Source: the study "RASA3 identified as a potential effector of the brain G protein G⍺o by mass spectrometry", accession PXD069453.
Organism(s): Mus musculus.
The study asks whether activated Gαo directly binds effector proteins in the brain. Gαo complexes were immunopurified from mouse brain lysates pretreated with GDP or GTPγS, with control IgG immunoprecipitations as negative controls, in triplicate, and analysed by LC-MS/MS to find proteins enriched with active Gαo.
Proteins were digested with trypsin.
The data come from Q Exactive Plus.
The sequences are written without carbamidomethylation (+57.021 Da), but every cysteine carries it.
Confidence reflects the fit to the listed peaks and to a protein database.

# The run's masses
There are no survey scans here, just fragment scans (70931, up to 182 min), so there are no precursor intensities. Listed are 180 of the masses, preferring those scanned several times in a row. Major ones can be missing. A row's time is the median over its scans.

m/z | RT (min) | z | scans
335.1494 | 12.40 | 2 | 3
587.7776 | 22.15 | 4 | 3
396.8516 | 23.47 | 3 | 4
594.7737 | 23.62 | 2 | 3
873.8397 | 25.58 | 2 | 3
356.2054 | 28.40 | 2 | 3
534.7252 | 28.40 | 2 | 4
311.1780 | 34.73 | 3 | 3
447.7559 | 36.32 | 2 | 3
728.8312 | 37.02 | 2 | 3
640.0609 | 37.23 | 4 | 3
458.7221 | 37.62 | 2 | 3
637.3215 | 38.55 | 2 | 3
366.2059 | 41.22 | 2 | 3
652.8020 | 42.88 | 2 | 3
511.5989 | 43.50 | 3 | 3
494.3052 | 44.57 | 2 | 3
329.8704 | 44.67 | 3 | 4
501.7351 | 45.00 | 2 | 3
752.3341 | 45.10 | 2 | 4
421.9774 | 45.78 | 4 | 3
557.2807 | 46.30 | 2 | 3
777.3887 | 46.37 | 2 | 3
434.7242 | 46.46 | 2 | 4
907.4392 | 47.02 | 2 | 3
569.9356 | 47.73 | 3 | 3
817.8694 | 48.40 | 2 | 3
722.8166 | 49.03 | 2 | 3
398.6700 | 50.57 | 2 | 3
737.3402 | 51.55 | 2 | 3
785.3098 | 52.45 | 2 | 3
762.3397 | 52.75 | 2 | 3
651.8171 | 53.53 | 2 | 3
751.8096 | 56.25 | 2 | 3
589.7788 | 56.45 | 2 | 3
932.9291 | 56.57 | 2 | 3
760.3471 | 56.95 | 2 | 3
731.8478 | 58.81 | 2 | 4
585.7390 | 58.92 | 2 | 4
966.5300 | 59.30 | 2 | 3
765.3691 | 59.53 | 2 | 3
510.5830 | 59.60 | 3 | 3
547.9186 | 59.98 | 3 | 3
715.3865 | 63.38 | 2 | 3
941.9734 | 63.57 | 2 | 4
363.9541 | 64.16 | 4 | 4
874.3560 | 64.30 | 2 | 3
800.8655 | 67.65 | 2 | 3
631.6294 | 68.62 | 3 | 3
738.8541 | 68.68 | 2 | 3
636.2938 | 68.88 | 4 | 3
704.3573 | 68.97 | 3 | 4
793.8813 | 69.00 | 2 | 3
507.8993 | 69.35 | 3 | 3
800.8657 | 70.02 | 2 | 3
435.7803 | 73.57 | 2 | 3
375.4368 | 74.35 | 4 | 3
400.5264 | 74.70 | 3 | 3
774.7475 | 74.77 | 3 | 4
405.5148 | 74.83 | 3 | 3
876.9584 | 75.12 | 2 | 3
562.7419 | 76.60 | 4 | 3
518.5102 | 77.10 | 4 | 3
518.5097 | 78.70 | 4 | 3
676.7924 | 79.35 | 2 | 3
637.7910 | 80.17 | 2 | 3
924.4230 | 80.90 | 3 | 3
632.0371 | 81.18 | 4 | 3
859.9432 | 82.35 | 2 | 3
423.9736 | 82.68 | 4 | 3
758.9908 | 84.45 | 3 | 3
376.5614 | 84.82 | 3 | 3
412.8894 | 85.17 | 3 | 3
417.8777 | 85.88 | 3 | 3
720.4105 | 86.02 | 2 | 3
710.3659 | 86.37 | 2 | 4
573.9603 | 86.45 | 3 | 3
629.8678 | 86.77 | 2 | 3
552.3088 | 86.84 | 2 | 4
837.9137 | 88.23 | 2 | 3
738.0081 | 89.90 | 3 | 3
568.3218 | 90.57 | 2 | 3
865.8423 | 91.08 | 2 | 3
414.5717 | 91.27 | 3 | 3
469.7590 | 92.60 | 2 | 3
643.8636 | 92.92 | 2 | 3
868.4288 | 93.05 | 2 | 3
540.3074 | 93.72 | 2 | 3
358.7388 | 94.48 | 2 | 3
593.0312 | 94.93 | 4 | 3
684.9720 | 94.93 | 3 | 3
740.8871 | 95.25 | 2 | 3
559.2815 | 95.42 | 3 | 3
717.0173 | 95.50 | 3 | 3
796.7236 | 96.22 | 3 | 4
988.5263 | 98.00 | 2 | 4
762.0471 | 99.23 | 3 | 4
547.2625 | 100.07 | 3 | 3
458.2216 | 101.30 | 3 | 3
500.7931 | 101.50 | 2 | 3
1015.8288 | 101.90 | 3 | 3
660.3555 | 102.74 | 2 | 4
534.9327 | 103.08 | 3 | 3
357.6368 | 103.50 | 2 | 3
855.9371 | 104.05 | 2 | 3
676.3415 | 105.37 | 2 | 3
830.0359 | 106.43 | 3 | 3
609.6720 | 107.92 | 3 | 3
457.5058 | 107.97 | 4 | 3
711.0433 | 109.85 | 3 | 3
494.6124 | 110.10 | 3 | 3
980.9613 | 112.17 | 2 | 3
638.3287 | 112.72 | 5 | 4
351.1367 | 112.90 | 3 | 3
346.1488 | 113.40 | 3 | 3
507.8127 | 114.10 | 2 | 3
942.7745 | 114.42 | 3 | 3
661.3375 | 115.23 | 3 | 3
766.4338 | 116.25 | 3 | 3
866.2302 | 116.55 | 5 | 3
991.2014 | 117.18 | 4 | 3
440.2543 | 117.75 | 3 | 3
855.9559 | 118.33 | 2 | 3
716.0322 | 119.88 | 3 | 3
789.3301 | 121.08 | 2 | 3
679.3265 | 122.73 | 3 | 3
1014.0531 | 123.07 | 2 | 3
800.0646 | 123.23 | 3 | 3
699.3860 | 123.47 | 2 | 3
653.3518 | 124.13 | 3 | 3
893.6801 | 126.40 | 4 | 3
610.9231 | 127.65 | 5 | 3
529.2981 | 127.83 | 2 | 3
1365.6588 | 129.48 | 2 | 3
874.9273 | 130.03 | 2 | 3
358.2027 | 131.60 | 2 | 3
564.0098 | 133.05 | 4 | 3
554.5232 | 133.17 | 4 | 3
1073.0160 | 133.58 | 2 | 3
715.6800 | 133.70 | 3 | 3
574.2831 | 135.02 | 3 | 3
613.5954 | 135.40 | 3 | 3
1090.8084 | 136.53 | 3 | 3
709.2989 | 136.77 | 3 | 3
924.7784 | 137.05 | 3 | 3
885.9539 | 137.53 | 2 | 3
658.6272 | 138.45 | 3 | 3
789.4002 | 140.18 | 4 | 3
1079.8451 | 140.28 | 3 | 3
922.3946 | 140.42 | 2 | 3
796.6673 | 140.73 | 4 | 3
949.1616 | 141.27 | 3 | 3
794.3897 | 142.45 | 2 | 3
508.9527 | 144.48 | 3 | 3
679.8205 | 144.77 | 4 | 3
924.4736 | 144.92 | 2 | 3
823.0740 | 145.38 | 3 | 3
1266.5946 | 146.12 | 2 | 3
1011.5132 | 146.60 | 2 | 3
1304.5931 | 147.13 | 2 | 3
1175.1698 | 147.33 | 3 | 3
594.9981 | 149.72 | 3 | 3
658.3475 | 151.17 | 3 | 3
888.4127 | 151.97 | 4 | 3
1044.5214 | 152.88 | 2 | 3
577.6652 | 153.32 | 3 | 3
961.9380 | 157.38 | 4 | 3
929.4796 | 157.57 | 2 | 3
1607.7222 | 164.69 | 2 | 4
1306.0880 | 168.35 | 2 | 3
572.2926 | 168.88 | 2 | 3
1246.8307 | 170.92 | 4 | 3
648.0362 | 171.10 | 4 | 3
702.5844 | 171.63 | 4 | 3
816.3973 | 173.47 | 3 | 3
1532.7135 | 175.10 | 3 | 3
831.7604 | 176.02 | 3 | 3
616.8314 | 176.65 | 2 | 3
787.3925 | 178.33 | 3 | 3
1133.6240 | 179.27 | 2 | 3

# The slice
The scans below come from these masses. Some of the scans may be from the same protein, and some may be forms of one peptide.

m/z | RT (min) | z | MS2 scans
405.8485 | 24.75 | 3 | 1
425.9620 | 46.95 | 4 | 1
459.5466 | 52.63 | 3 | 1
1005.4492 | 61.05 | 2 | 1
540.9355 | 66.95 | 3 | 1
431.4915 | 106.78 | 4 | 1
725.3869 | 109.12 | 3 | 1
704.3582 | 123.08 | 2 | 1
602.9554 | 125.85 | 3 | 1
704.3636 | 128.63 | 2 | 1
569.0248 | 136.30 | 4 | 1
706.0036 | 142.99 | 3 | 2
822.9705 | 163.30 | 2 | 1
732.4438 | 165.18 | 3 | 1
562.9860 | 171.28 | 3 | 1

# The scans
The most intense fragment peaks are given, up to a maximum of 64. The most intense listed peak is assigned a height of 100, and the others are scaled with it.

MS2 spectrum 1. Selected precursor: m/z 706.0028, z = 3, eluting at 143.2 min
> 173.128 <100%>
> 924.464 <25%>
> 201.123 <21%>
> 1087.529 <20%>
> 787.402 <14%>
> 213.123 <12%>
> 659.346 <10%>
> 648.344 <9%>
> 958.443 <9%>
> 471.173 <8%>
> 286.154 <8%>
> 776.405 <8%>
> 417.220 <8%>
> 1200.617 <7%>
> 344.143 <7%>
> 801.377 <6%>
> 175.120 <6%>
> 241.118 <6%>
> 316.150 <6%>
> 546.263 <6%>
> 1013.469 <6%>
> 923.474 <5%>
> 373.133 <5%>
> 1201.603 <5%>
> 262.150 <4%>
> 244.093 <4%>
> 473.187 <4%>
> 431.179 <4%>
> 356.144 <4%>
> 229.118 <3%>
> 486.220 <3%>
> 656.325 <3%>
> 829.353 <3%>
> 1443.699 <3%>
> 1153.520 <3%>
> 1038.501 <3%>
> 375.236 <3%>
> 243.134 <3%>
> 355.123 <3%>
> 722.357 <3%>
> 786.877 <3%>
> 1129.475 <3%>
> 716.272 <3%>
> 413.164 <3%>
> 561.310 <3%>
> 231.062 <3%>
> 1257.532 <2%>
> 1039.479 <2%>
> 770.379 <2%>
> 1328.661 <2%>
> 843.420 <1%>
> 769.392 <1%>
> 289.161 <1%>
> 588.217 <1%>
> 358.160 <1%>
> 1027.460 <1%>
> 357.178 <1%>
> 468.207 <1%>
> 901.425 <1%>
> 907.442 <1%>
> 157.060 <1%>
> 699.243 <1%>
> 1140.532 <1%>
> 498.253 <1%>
Top hit: SIDDLEDQLYHQLEQNR
Estimated confidence: very high, 99%
From: Tropomyosin 1, alpha (Tpm1, E9Q452)
What each peak is: 173.128 [a2+] | 175.120 [y1+] | 201.123 [b2+] | 229.118 [internal-ID] | 231.062 [internal-DD] | 243.134 [internal-LE] | 244.093 [internal-DQ] | 289.161 [y2+] | 316.150 [b3+] | 344.143 [internal-IDD] | 355.123 [internal-EDQ-H2O] | 357.178 [internal-DQL] | 358.160 [internal-DLE] | 373.133 [internal-EDQ] | 413.164 [b4-H2O+] | 417.220 [y3+] | 431.179 [b4+] | 473.187 [internal-DDLE] | 486.220 [internal-LEDQ] | 546.263 [y4+] | 656.325 [y10-NH3++] | 659.346 [y5+] | 722.357 [y11++] | 769.392 [y6-H2O+] | 770.379 [y6-NH3+] | 786.877 [y12++] | 787.402 [y6+] | 843.420 [y13++] | 907.442 [y7-NH3+] | 924.464 [y7+] | 958.443 [y15++] | 1087.529 [y8+] | 1200.617 [y9+] | 1328.661 [y10+] | 1443.699 [y11+]

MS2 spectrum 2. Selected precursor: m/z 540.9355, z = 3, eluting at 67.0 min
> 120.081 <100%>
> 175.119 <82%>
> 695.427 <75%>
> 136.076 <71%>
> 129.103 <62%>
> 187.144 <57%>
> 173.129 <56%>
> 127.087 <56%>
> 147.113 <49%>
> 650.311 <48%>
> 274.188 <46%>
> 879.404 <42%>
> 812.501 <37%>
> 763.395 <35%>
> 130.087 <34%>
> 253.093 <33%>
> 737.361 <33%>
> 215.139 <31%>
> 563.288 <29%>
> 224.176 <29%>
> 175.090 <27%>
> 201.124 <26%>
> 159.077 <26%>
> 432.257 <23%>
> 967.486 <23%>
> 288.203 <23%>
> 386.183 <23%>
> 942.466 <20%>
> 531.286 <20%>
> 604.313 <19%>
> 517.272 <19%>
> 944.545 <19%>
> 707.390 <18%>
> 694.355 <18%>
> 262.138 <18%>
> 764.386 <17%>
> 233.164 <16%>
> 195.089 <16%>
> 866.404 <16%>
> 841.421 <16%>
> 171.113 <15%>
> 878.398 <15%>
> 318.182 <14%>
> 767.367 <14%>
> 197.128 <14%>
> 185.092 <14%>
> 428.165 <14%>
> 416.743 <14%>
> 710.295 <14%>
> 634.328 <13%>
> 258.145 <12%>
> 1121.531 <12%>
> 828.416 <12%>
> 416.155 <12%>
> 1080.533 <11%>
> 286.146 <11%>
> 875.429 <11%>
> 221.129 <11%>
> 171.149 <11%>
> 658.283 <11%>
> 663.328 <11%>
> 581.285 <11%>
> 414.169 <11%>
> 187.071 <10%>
Top hit: TLSPTPSAEGYQDVR
Estimated confidence: very high, 99%
From: Actin-binding LIM protein 1 (Ablim1, Q8K4G5)
What each peak is: 136.076 [immonium Y] | 175.119 [y1+] | 187.144 [a2+] | 197.128 [b2-H2O+] | 215.139 [b2+] | 274.188 [y2+] | 517.272 [y4+] | 737.361 [y6+] | 866.404 [y7+] | 1121.531 [y10+]

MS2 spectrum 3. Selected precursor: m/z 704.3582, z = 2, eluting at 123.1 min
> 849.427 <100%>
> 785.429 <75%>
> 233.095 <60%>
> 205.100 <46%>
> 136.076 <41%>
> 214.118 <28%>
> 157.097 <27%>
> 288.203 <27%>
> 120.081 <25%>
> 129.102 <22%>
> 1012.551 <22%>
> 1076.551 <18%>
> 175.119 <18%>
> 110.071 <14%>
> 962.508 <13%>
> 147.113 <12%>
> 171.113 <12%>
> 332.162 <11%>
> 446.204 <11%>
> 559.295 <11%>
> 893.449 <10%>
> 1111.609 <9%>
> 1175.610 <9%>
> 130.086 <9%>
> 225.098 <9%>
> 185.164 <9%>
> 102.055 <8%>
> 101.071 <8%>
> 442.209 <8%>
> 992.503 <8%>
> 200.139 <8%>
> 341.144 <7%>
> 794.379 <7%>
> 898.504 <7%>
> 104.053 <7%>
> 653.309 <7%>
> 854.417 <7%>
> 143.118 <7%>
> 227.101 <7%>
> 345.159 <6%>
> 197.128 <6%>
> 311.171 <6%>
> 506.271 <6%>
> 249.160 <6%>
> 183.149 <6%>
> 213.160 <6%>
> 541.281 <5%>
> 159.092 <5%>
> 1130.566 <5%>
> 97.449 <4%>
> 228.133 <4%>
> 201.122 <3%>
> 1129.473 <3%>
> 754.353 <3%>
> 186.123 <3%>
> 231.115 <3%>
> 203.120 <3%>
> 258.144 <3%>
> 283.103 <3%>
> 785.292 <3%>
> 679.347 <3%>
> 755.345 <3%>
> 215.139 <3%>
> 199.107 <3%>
Top hit: TMVNLPVM(ox)SPFR
Estimated confidence: very high, 99%
From: Inositol-trisphosphate 3-kinase A (Itpka, Q8R071)
What each peak is: 104.053 [immonium M] | 120.081 [immonium F] | 175.119 [y1+] | 186.123 [internal-VN-CO] | 197.128 [internal-PV] | 200.139 [internal-NL-CO] | 203.120 [internal-MV-CO] | 205.100 [a2+] | 214.118 [internal-VN] | 228.133 [internal-NL] | 231.115 [internal-MV] | 233.095 [b2+] | 332.162 [b3+] | 345.159 [internal-MVN] | 446.204 [b4+] | 506.271 [y4+] | 541.281 [b5-H2O+] | 559.295 [b5+] | 653.309 [y5+] | 785.429 [y7-CH4SO+] | 849.427 [y7+] | 962.508 [y8+] | 1012.551 [y9-CH4SO+] | 1076.551 [y9+] | 1175.610 [y10+]

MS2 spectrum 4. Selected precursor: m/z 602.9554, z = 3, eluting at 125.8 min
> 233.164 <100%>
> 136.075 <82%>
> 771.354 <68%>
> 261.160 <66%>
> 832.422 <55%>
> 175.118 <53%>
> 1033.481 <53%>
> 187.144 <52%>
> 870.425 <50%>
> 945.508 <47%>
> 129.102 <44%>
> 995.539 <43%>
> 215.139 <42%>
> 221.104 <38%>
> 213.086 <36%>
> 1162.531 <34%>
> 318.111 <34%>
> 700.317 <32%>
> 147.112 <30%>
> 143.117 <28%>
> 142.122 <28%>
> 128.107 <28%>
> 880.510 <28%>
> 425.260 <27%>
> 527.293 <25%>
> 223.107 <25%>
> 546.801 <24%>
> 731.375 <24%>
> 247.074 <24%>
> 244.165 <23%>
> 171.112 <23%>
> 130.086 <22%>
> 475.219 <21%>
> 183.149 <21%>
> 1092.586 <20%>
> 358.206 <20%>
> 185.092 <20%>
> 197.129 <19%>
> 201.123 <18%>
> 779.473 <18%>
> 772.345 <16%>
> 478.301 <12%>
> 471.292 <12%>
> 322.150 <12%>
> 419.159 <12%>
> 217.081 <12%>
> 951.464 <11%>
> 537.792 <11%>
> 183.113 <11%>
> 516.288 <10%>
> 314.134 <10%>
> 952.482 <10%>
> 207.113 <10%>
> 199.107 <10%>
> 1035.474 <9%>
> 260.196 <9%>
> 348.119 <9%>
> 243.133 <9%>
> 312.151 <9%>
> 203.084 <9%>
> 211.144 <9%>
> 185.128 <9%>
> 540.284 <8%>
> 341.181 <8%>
Top hit: ITDMALEYVACDLHR
Estimated confidence: very high, 99%
From: F-box/LRR-repeat protein 16 (Fbxl16, A2RT62)
What each peak is: 136.075 [immonium Y] | 175.118 [y1+] | 187.144 [a2+] | 197.129 [b2-H2O+] | 215.139 [b2+] | 312.151 [b3-H2O+] | 318.111 [internal-DMA] | 348.119 [internal-TDM] | 419.159 [internal-TDMA] | 425.260 [y3+] | 540.284 [y4+] | 700.317 [y5+] | 771.354 [y6+] | 870.425 [y7+] | 1033.481 [y8+] | 1162.531 [y9+]

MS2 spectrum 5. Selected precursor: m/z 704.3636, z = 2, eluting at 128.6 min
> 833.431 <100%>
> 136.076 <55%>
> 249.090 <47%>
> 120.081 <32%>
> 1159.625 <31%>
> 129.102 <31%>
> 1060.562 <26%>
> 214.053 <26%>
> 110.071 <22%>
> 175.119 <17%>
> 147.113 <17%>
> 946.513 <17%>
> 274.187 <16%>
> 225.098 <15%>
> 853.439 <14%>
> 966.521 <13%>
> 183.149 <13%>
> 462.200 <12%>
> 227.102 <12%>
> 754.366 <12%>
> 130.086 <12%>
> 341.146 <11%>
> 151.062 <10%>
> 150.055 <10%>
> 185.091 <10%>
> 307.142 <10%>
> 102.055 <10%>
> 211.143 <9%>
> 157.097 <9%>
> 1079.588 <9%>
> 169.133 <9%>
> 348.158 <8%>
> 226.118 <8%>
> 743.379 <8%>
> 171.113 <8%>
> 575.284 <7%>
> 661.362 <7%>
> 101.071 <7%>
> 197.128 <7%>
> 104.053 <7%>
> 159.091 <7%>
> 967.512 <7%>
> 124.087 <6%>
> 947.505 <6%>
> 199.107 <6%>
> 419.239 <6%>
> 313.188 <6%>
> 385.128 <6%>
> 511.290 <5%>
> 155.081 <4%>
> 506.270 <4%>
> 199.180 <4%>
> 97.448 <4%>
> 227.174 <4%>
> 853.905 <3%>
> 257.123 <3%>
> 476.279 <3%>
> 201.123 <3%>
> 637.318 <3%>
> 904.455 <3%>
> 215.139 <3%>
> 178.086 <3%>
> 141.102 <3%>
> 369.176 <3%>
Top hit: TM(ox)VNLPVMSPFR
Estimated confidence: high, 90%
From: Inositol-trisphosphate 3-kinase A (Itpka, Q8R071)
What each peak is: 104.053 [immonium M] | 120.081 [immonium F] | 169.133 [internal-PV-CO] | 175.119 [y1+] | 183.149 [internal-LP-CO] | 185.091 [b2-CH4SO+] | 197.128 [internal-PV] | 211.143 [internal-LP] | 249.090 [b2+] | 348.158 [b3+] | 419.239 [y3+] | 462.200 [b4+] | 506.270 [y4+] | 575.284 [b5+] | 833.431 [y7+] | 946.513 [y8+] | 1060.562 [y9+] | 1159.625 [y10+]

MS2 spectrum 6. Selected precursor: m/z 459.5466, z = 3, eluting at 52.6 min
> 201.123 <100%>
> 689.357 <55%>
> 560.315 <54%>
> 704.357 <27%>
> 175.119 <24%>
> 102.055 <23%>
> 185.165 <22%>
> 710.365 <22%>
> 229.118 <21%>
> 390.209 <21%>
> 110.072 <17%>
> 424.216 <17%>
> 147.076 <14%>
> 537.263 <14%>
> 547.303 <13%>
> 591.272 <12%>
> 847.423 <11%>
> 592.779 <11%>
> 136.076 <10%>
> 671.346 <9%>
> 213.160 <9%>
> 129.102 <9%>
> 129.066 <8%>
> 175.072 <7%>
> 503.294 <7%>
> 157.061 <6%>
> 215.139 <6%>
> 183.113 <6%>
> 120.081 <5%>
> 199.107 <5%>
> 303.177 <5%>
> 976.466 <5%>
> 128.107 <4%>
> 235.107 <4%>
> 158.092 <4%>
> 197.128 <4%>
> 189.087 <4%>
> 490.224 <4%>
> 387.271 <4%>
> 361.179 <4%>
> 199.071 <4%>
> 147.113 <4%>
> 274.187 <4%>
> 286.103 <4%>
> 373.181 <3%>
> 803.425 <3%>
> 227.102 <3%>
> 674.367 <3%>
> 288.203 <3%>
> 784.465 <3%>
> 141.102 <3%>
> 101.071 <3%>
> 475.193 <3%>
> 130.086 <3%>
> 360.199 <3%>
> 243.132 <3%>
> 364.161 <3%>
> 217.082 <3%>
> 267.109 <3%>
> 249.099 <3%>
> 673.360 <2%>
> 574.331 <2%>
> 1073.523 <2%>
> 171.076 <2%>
Top hit: SSEPEHYCLVR
Estimated confidence: very high, 99%
From: Inositol-trisphosphate 3-kinase A (Itpka, Q8R071)
What each peak is: 102.055 [immonium E] | 110.072 [immonium H] | 136.076 [immonium Y] | 147.076 [a2+] | 157.061 [b2-H2O+] | 158.092 [y1-NH3+] | 175.072 [b2+] | 175.119 [y1+] | 274.187 [y2+] | 286.103 [b3-H2O+] | 364.161 [internal-PEH] | 387.271 [y3+] | 424.216 [y6++] | 537.263 [y8++] | 547.303 [y4+] | 592.779 [y9-H2O++] | 710.365 [y5+] | 847.423 [y6+] | 976.466 [y7+] | 1073.523 [y8+]
Probably co-isolated: DLEGLSQR, charge 2, m/z 459.24; its peaks: 229.118 [b2+] | 303.177 [y2+] | 390.209 [y3+] | 503.294 [y4+] | 560.315 [y5+] | 689.357 [y6+]

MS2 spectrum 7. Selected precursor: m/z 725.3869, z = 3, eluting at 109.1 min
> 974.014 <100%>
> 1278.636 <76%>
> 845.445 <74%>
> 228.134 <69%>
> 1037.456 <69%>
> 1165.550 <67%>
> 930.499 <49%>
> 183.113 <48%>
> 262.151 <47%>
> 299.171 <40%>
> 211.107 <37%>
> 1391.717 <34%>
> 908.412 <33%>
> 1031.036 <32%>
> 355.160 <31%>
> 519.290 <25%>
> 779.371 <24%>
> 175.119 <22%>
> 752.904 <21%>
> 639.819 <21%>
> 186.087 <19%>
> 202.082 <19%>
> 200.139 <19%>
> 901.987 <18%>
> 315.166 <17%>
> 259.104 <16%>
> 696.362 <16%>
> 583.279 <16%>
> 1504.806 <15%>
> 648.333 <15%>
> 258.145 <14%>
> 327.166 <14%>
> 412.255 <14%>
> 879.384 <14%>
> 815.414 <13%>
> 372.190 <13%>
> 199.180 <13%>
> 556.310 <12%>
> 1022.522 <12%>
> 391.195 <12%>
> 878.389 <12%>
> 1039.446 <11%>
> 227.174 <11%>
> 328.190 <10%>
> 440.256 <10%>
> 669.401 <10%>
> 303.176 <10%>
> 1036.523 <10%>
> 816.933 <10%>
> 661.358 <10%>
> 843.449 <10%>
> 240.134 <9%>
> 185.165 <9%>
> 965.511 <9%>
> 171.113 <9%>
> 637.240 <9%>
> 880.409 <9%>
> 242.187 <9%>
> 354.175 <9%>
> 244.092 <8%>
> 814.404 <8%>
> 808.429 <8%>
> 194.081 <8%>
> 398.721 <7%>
Top hit: LNSGLGQLILKEEMEKESR
Estimated confidence: very high, 99%
From: Actin-binding LIM protein 1 (Ablim1, Q8K4G5)
What each peak is: 171.113 [internal-GL] | 175.119 [y1+] | 186.087 [internal-GQ] | 199.180 [internal-LI-CO] | 200.139 [a2+] | 202.082 [internal-NS] | 211.107 [b2-NH3+] | 227.174 [internal-LI] | 228.134 [b2+] | 240.134 [internal-KE-H2O] | 242.187 [internal-LK] | 258.145 [internal-KE] | 259.104 [internal-NSG] | 262.151 [y2+] | 299.171 [internal-LGQ] | 315.166 [b3+] | 354.175 [b4-H2O+] | 355.160 [b4-NH3+] | 372.190 [b4+] | 391.195 [y3+] | 412.255 [internal-LGQL] | 519.290 [y4+] | 583.279 [y9++] | 639.819 [y10++] | 648.333 [y5+] | 696.362 [y11++] | 752.904 [y12++] | 779.371 [y6+] | 816.933 [y13++] | 845.445 [y14++] | 901.987 [y15++] | 908.412 [y7+] | 930.499 [y16++] | 974.014 [y17++] | 1022.522 [y18-NH3++] | 1031.036 [y18++] | 1037.456 [y8+] | 1165.550 [y9+] | 1278.636 [y10+] | 1391.717 [y11+] | 1504.806 [y12+]

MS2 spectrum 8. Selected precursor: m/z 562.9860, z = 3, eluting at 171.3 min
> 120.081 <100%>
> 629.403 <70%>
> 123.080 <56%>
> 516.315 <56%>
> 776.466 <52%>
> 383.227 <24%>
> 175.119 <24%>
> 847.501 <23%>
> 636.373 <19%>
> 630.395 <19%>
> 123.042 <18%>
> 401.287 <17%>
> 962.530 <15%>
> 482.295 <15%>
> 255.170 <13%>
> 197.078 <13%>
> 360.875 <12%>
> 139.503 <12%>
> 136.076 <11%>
Top hit: (ac)-IVQVTAADAFLDLIR
Estimated confidence: high, 85%
From: Excitatory amino acid transporter 1 (Slc1a3, P56564)
What each peak is: 120.081 [immonium F] | 175.119 [y1+] | 255.170 [b2+] | 383.227 [b3+] | 401.287 [y3+] | 482.295 [b4+] | 516.315 [y4+] | 629.403 [y5+] | 636.373 [b6-H2O+] | 776.466 [y6+] | 847.501 [y7+] | 962.530 [y8+]

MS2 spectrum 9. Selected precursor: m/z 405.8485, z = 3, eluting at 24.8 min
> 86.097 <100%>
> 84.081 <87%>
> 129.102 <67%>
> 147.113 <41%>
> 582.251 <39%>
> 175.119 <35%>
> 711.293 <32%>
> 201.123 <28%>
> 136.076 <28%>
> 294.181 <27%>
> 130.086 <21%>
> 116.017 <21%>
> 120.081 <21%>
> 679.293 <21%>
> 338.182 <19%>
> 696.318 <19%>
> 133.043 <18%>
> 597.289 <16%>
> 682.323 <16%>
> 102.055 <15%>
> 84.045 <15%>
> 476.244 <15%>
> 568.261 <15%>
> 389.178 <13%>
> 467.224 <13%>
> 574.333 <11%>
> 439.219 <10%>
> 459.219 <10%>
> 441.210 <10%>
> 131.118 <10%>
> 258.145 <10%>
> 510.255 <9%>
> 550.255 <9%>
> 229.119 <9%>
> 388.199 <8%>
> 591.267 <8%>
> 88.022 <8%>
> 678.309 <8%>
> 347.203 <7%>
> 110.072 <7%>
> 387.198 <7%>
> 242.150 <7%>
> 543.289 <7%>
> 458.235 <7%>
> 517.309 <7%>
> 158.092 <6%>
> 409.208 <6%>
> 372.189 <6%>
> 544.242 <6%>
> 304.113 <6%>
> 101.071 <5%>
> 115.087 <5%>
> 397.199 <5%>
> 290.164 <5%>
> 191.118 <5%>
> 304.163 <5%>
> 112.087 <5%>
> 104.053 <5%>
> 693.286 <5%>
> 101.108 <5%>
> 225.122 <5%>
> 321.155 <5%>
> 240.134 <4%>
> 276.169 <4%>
Top hit: KADGSCSTDFK
Estimated confidence: very high, 99%
From: Inositol-trisphosphate 3-kinase A (Itpka, Q8R071)
What each peak is: 84.081 [immonium K-NH3] | 101.108 [a1+] | 120.081 [immonium F] | 129.102 [y1-H2O+] | 130.086 [y1-NH3+] | 133.043 [immonium C(cam)] | 147.113 [y1+] | 276.169 [y2-H2O+] | 294.181 [y2+] | 372.189 [b4+] | 409.208 [y3+] | 441.210 [b5-H2O+] | 459.219 [b5+] | 510.255 [y4+] | 597.289 [y5+]

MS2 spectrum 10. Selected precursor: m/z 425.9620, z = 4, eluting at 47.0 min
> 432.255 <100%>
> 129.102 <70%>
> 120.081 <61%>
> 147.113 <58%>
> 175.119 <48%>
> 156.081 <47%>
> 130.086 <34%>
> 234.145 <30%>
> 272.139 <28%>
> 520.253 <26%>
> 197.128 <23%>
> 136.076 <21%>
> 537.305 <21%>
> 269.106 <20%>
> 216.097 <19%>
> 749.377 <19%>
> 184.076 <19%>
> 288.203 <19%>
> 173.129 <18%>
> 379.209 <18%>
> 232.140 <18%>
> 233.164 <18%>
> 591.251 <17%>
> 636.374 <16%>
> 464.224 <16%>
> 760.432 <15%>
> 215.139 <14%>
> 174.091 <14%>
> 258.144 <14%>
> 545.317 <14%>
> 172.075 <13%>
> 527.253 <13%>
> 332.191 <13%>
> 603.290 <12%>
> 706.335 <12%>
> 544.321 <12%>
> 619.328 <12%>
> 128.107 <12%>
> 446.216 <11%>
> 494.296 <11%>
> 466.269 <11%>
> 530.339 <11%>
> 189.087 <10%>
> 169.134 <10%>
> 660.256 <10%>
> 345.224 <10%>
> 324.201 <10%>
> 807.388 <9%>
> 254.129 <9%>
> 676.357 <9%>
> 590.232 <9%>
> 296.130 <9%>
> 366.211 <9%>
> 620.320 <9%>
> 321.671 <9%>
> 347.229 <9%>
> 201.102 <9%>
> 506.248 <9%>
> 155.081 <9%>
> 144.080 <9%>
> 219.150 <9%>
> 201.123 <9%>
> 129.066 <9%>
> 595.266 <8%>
Top hit: IMHDEVSETENIRK
Estimated confidence: low, 60%
From: Ras-specific guanine nucleotide-releasing factor 1 (Rasgrf1, P27671), if the peptide is right
What each peak is: 129.102 [y1-H2O+] | 130.086 [y1-NH3+] | 147.113 [y1+] | 530.339 [y4+] | 760.432 [y6+]

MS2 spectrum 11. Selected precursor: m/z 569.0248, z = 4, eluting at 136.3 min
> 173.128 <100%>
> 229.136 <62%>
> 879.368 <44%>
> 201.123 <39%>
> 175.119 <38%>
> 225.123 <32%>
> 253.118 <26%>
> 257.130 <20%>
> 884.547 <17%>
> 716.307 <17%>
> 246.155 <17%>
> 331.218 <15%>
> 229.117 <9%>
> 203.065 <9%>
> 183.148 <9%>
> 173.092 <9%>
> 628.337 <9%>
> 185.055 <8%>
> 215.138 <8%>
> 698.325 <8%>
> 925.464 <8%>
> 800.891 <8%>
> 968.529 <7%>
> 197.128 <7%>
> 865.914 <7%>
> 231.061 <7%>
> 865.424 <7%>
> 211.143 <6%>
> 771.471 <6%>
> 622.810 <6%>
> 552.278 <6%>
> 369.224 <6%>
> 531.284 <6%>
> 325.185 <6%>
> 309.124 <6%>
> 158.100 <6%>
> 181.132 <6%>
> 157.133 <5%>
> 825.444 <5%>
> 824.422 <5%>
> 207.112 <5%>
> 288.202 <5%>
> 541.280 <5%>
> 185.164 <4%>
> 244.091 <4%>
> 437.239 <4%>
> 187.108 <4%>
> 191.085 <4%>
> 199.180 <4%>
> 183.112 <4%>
Against scan 1, this peptide measures about 157.08 Da heavier. The peaks in common include that scan's b2+ and y1+. Shifted by that mass, divided by the ion's charge: that scan's y11++ to 800.891 (y12++ here), y12++ to 865.424 (y13++ here).
Top hit: SIDDLEDQLYHQLEQN(deam)RR
Estimated confidence: moderate, 65%
Other contenders: SIDDLEDQLYHQLEQ(deam)NRR - very low, 5%
The fragments leave the site open.
From: Tropomyosin 1, alpha (Tpm1, E9Q452), if the peptide is right
What each peak is (top candidate): 173.128 [a2+] | 175.119 [y1+] | 183.112 [b2-H2O+] | 201.123 [b2+] | 331.218 [y2+] | 541.280 [y8++] | 622.810 [y9++] | 800.891 [y12++] | 865.424 [y13++]

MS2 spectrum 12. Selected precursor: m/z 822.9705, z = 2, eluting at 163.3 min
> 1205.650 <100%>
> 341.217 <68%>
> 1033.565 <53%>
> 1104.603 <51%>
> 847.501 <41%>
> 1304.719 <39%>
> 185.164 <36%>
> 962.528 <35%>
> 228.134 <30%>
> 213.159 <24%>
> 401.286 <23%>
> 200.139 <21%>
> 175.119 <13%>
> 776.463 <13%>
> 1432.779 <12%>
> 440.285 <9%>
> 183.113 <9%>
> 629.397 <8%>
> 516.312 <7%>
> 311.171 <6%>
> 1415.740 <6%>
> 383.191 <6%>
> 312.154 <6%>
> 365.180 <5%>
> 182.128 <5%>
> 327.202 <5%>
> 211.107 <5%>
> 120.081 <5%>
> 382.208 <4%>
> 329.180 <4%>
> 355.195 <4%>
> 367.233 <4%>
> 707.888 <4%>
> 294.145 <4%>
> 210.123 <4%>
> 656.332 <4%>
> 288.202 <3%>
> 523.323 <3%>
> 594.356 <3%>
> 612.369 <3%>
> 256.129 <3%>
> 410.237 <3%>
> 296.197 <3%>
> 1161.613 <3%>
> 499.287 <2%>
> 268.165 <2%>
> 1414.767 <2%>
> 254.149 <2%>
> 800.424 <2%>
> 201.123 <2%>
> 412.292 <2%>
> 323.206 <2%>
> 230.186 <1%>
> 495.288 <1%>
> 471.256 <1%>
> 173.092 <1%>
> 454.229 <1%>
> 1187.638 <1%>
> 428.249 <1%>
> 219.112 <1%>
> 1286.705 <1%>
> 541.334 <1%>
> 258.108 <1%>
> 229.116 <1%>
Relative to scan 8, this peptide measures about 42.01 Da lighter. Shared peaks include that scan's y1+, y3+, y4+, y5+, y6+, y7+ and y8+. Shifted by that mass: scan 8's b2+ to 213.159, b3+ to 341.217, b4+ to 440.285.
Top hit: IVQVTAADAFLDLIR
Estimated confidence: very high, 99%
From: Excitatory amino acid transporter 1 (Slc1a3, P56564)
What each peak is: 120.081 [immonium F] | 173.092 [internal-TA] | 175.119 [y1+] | 183.113 [internal-VT-H2O] | 185.164 [a2+] | 200.139 [internal-VQ-CO] | 201.123 [internal-VT] | 213.159 [b2+] | 219.112 [internal-AF] | 228.134 [internal-VQ] | 229.116 [internal-LD] | 258.108 [internal-AAD] | 288.202 [y2+] | 311.171 [internal-QVT-H2O] | 323.206 [b3-H2O+] | 327.202 [internal-VQV] | 329.180 [internal-QVT] | 341.217 [b3+] | 401.286 [y3+] | 412.292 [a4+] | 428.249 [internal-VQVT] | 440.285 [b4+] | 499.287 [y4-NH3+] | 516.312 [y4+] | 523.323 [b5-H2O+] | 541.334 [b5+] | 594.356 [b6-H2O+] | 612.369 [b6+] | 629.397 [y5+] | 707.888 [y13-H2O++] | 776.463 [y6+] | 847.501 [y7+] | 962.528 [y8+] | 1033.565 [y9+] | 1104.603 [y10+] | 1187.638 [y11-H2O+] | 1205.650 [y11+] | 1286.705 [y12-H2O+] | 1304.719 [y12+] | 1414.767 [y13-H2O+] | 1415.740 [y13-NH3+] | 1432.779 [y13+]

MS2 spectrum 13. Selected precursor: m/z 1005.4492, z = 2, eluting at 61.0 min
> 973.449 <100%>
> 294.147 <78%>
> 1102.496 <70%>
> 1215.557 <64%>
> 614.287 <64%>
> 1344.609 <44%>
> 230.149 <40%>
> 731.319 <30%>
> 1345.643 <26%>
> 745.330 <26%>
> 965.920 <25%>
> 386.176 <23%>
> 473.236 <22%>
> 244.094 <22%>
Top hit: NRDVEMGNSVIEENEM(ox)K
Estimated confidence: high, 90%
From: Excitatory amino acid transporter 1 (Slc1a3, P56564)
What each peak is: 230.149 [y2-CH4SO+] | 244.094 [internal-EN] | 294.147 [y2+] | 386.176 [b3+] | 473.236 [y4-CH4SO+] | 614.287 [b5+] | 731.319 [y6-CH4SO+] | 745.330 [b6+] | 973.449 [prec-CH4SO++] | 1102.496 [b10+] | 1215.557 [b11+] | 1344.609 [b12+]

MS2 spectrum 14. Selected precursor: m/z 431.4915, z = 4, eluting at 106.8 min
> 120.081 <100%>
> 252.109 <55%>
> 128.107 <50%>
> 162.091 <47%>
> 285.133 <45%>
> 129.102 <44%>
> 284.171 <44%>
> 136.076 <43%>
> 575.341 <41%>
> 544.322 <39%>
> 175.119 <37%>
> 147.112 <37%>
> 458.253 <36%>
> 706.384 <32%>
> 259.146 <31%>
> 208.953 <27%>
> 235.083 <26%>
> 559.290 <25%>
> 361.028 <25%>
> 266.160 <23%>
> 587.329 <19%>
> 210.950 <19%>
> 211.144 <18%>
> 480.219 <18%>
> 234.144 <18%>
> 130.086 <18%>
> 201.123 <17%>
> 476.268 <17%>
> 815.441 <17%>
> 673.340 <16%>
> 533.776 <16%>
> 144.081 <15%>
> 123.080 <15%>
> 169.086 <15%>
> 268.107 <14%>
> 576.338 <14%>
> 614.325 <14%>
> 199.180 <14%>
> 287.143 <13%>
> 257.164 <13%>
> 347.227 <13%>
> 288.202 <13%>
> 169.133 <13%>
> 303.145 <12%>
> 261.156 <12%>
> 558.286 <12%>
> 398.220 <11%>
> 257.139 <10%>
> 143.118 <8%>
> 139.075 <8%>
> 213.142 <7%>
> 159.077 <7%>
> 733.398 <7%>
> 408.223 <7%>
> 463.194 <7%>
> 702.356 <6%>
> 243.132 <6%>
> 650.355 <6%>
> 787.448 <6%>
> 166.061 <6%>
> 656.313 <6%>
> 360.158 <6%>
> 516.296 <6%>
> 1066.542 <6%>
Top hit: NHLDYRPVALLFHK
Estimated confidence: high, 90%
From: Phosphatidylinositol 3,4,5-trisphosphate 3-phosphatase and dual-specificity protein phosphatase PTEN (Pten, O08586)
What each peak is: 120.081 [immonium F] | 129.102 [y1-H2O+] | 130.086 [y1-NH3+] | 136.076 [immonium Y] | 147.112 [y1+] | 235.083 [b2-NH3+] | 252.109 [b2+] | 266.160 [y2-H2O+] | 284.171 [y2+] | 398.220 [internal-LFH] | 463.194 [b4-NH3+] | 480.219 [b4+] | 533.776 [b9++] | 544.322 [y4+] | 1066.542 [b9+]

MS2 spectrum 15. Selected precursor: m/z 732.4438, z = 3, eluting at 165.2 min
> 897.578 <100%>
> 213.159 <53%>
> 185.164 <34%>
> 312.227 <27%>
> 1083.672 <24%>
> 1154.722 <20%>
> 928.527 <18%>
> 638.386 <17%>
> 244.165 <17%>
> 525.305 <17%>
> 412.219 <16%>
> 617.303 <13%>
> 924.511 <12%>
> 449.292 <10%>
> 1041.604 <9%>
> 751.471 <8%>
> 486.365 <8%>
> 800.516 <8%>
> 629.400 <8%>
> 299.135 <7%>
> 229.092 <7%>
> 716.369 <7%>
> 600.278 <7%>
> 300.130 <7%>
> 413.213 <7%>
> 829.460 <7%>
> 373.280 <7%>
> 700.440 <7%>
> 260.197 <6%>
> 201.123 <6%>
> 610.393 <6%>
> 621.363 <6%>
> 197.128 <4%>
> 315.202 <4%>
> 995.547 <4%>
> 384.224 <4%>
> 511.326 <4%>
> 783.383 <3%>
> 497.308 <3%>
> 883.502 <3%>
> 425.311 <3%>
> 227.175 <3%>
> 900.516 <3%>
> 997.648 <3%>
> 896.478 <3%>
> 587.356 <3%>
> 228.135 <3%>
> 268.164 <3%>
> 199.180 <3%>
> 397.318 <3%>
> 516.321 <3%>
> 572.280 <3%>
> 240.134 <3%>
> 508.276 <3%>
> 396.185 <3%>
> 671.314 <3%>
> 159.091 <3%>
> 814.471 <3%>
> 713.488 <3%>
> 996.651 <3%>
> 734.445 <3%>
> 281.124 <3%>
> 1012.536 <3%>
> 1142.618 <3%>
Top hit: IVVLGFAGGNIASVPSNLLLLK
Estimated confidence: very high, 99%
From: Quinone oxidoreductase-like protein 2 (Cryzl2, Q3UNZ8)
What each peak is: 185.164 [a2+] | 197.128 [internal-VP] | 199.180 [internal-LL-CO] | 213.159 [b2+] | 227.175 [internal-LL] | 228.135 [internal-NI] | 229.092 [internal-GGN] | 260.197 [y2+] | 281.124 [internal-PSN-H2O] | 299.135 [internal-PSN] | 300.130 [internal-AGGN] | 312.227 [b3+] | 373.280 [y3+] | 397.318 [a4+] | 412.219 [internal-PSNL] | 425.311 [b4+] | 449.292 [y8++] | 486.365 [y4+] | 525.305 [internal-PSNLL] | 629.400 [b6+] | 638.386 [internal-PSNLLL] | 700.440 [b7+] | 713.488 [y6+] | 800.516 [y7+] | 814.471 [b9+] | 897.578 [y8+] | 928.527 [b10+] | 996.651 [y9+] | 997.648 [y9+ M+1] | 1041.604 [b11+] | 1083.672 [y10+] | 1154.722 [y11+]

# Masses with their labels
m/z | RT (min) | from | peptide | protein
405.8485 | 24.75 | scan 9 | KADGSCSTDFK | Itpka
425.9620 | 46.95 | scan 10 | IMHDEVSETENIRK (uncertain) | Rasgrf1, if the peptide is right
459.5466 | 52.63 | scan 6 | SSEPEHYCLVR | Itpka
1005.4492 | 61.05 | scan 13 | NRDVEMGNSVIEENEM(ox)K | Slc1a3
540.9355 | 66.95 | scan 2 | TLSPTPSAEGYQDVR | Ablim1
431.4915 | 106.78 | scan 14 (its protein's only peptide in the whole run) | NHLDYRPVALLFHK | Pten (rests on one peptide)
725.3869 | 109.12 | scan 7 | LNSGLGQLILKEEMEKESR | Ablim1
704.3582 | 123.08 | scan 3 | TMVNLPVM(ox)SPFR | Itpka
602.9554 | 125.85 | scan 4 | ITDMALEYVACDLHR | Fbxl16
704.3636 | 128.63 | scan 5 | TM(ox)VNLPVMSPFR | Itpka
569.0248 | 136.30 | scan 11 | SIDDLEDQLYHQLEQN(deam)RR (uncertain) | Tpm1, if the peptide is right
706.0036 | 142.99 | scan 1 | SIDDLEDQLYHQLEQNR | Tpm1
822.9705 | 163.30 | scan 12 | IVQVTAADAFLDLIR | Slc1a3
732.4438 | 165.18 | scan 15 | IVVLGFAGGNIASVPSNLLLLK | Cryzl2
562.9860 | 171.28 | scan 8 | (ac)-IVQVTAADAFLDLIR | Slc1a3

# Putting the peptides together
- Scans 2 and 7: 2 peptides of Actin-binding LIM protein 1 (Ablim1, Q8K4G5). These scans cover residues 473-487 and 694-712 of its 861 residues.
- Scans 3, 5, 6 and 9: 3 peptides of Inositol-trisphosphate 3-kinase A (Itpka, Q8R071). These scans cover residues 170-181, 209-219 and 335-345 of its 459 residues.
- Scans 8, 12 and 13: 2 peptides of Excitatory amino acid transporter 1 (Slc1a3, P56564). These scans cover residues 161-175 and 504-520 of its 543 residues.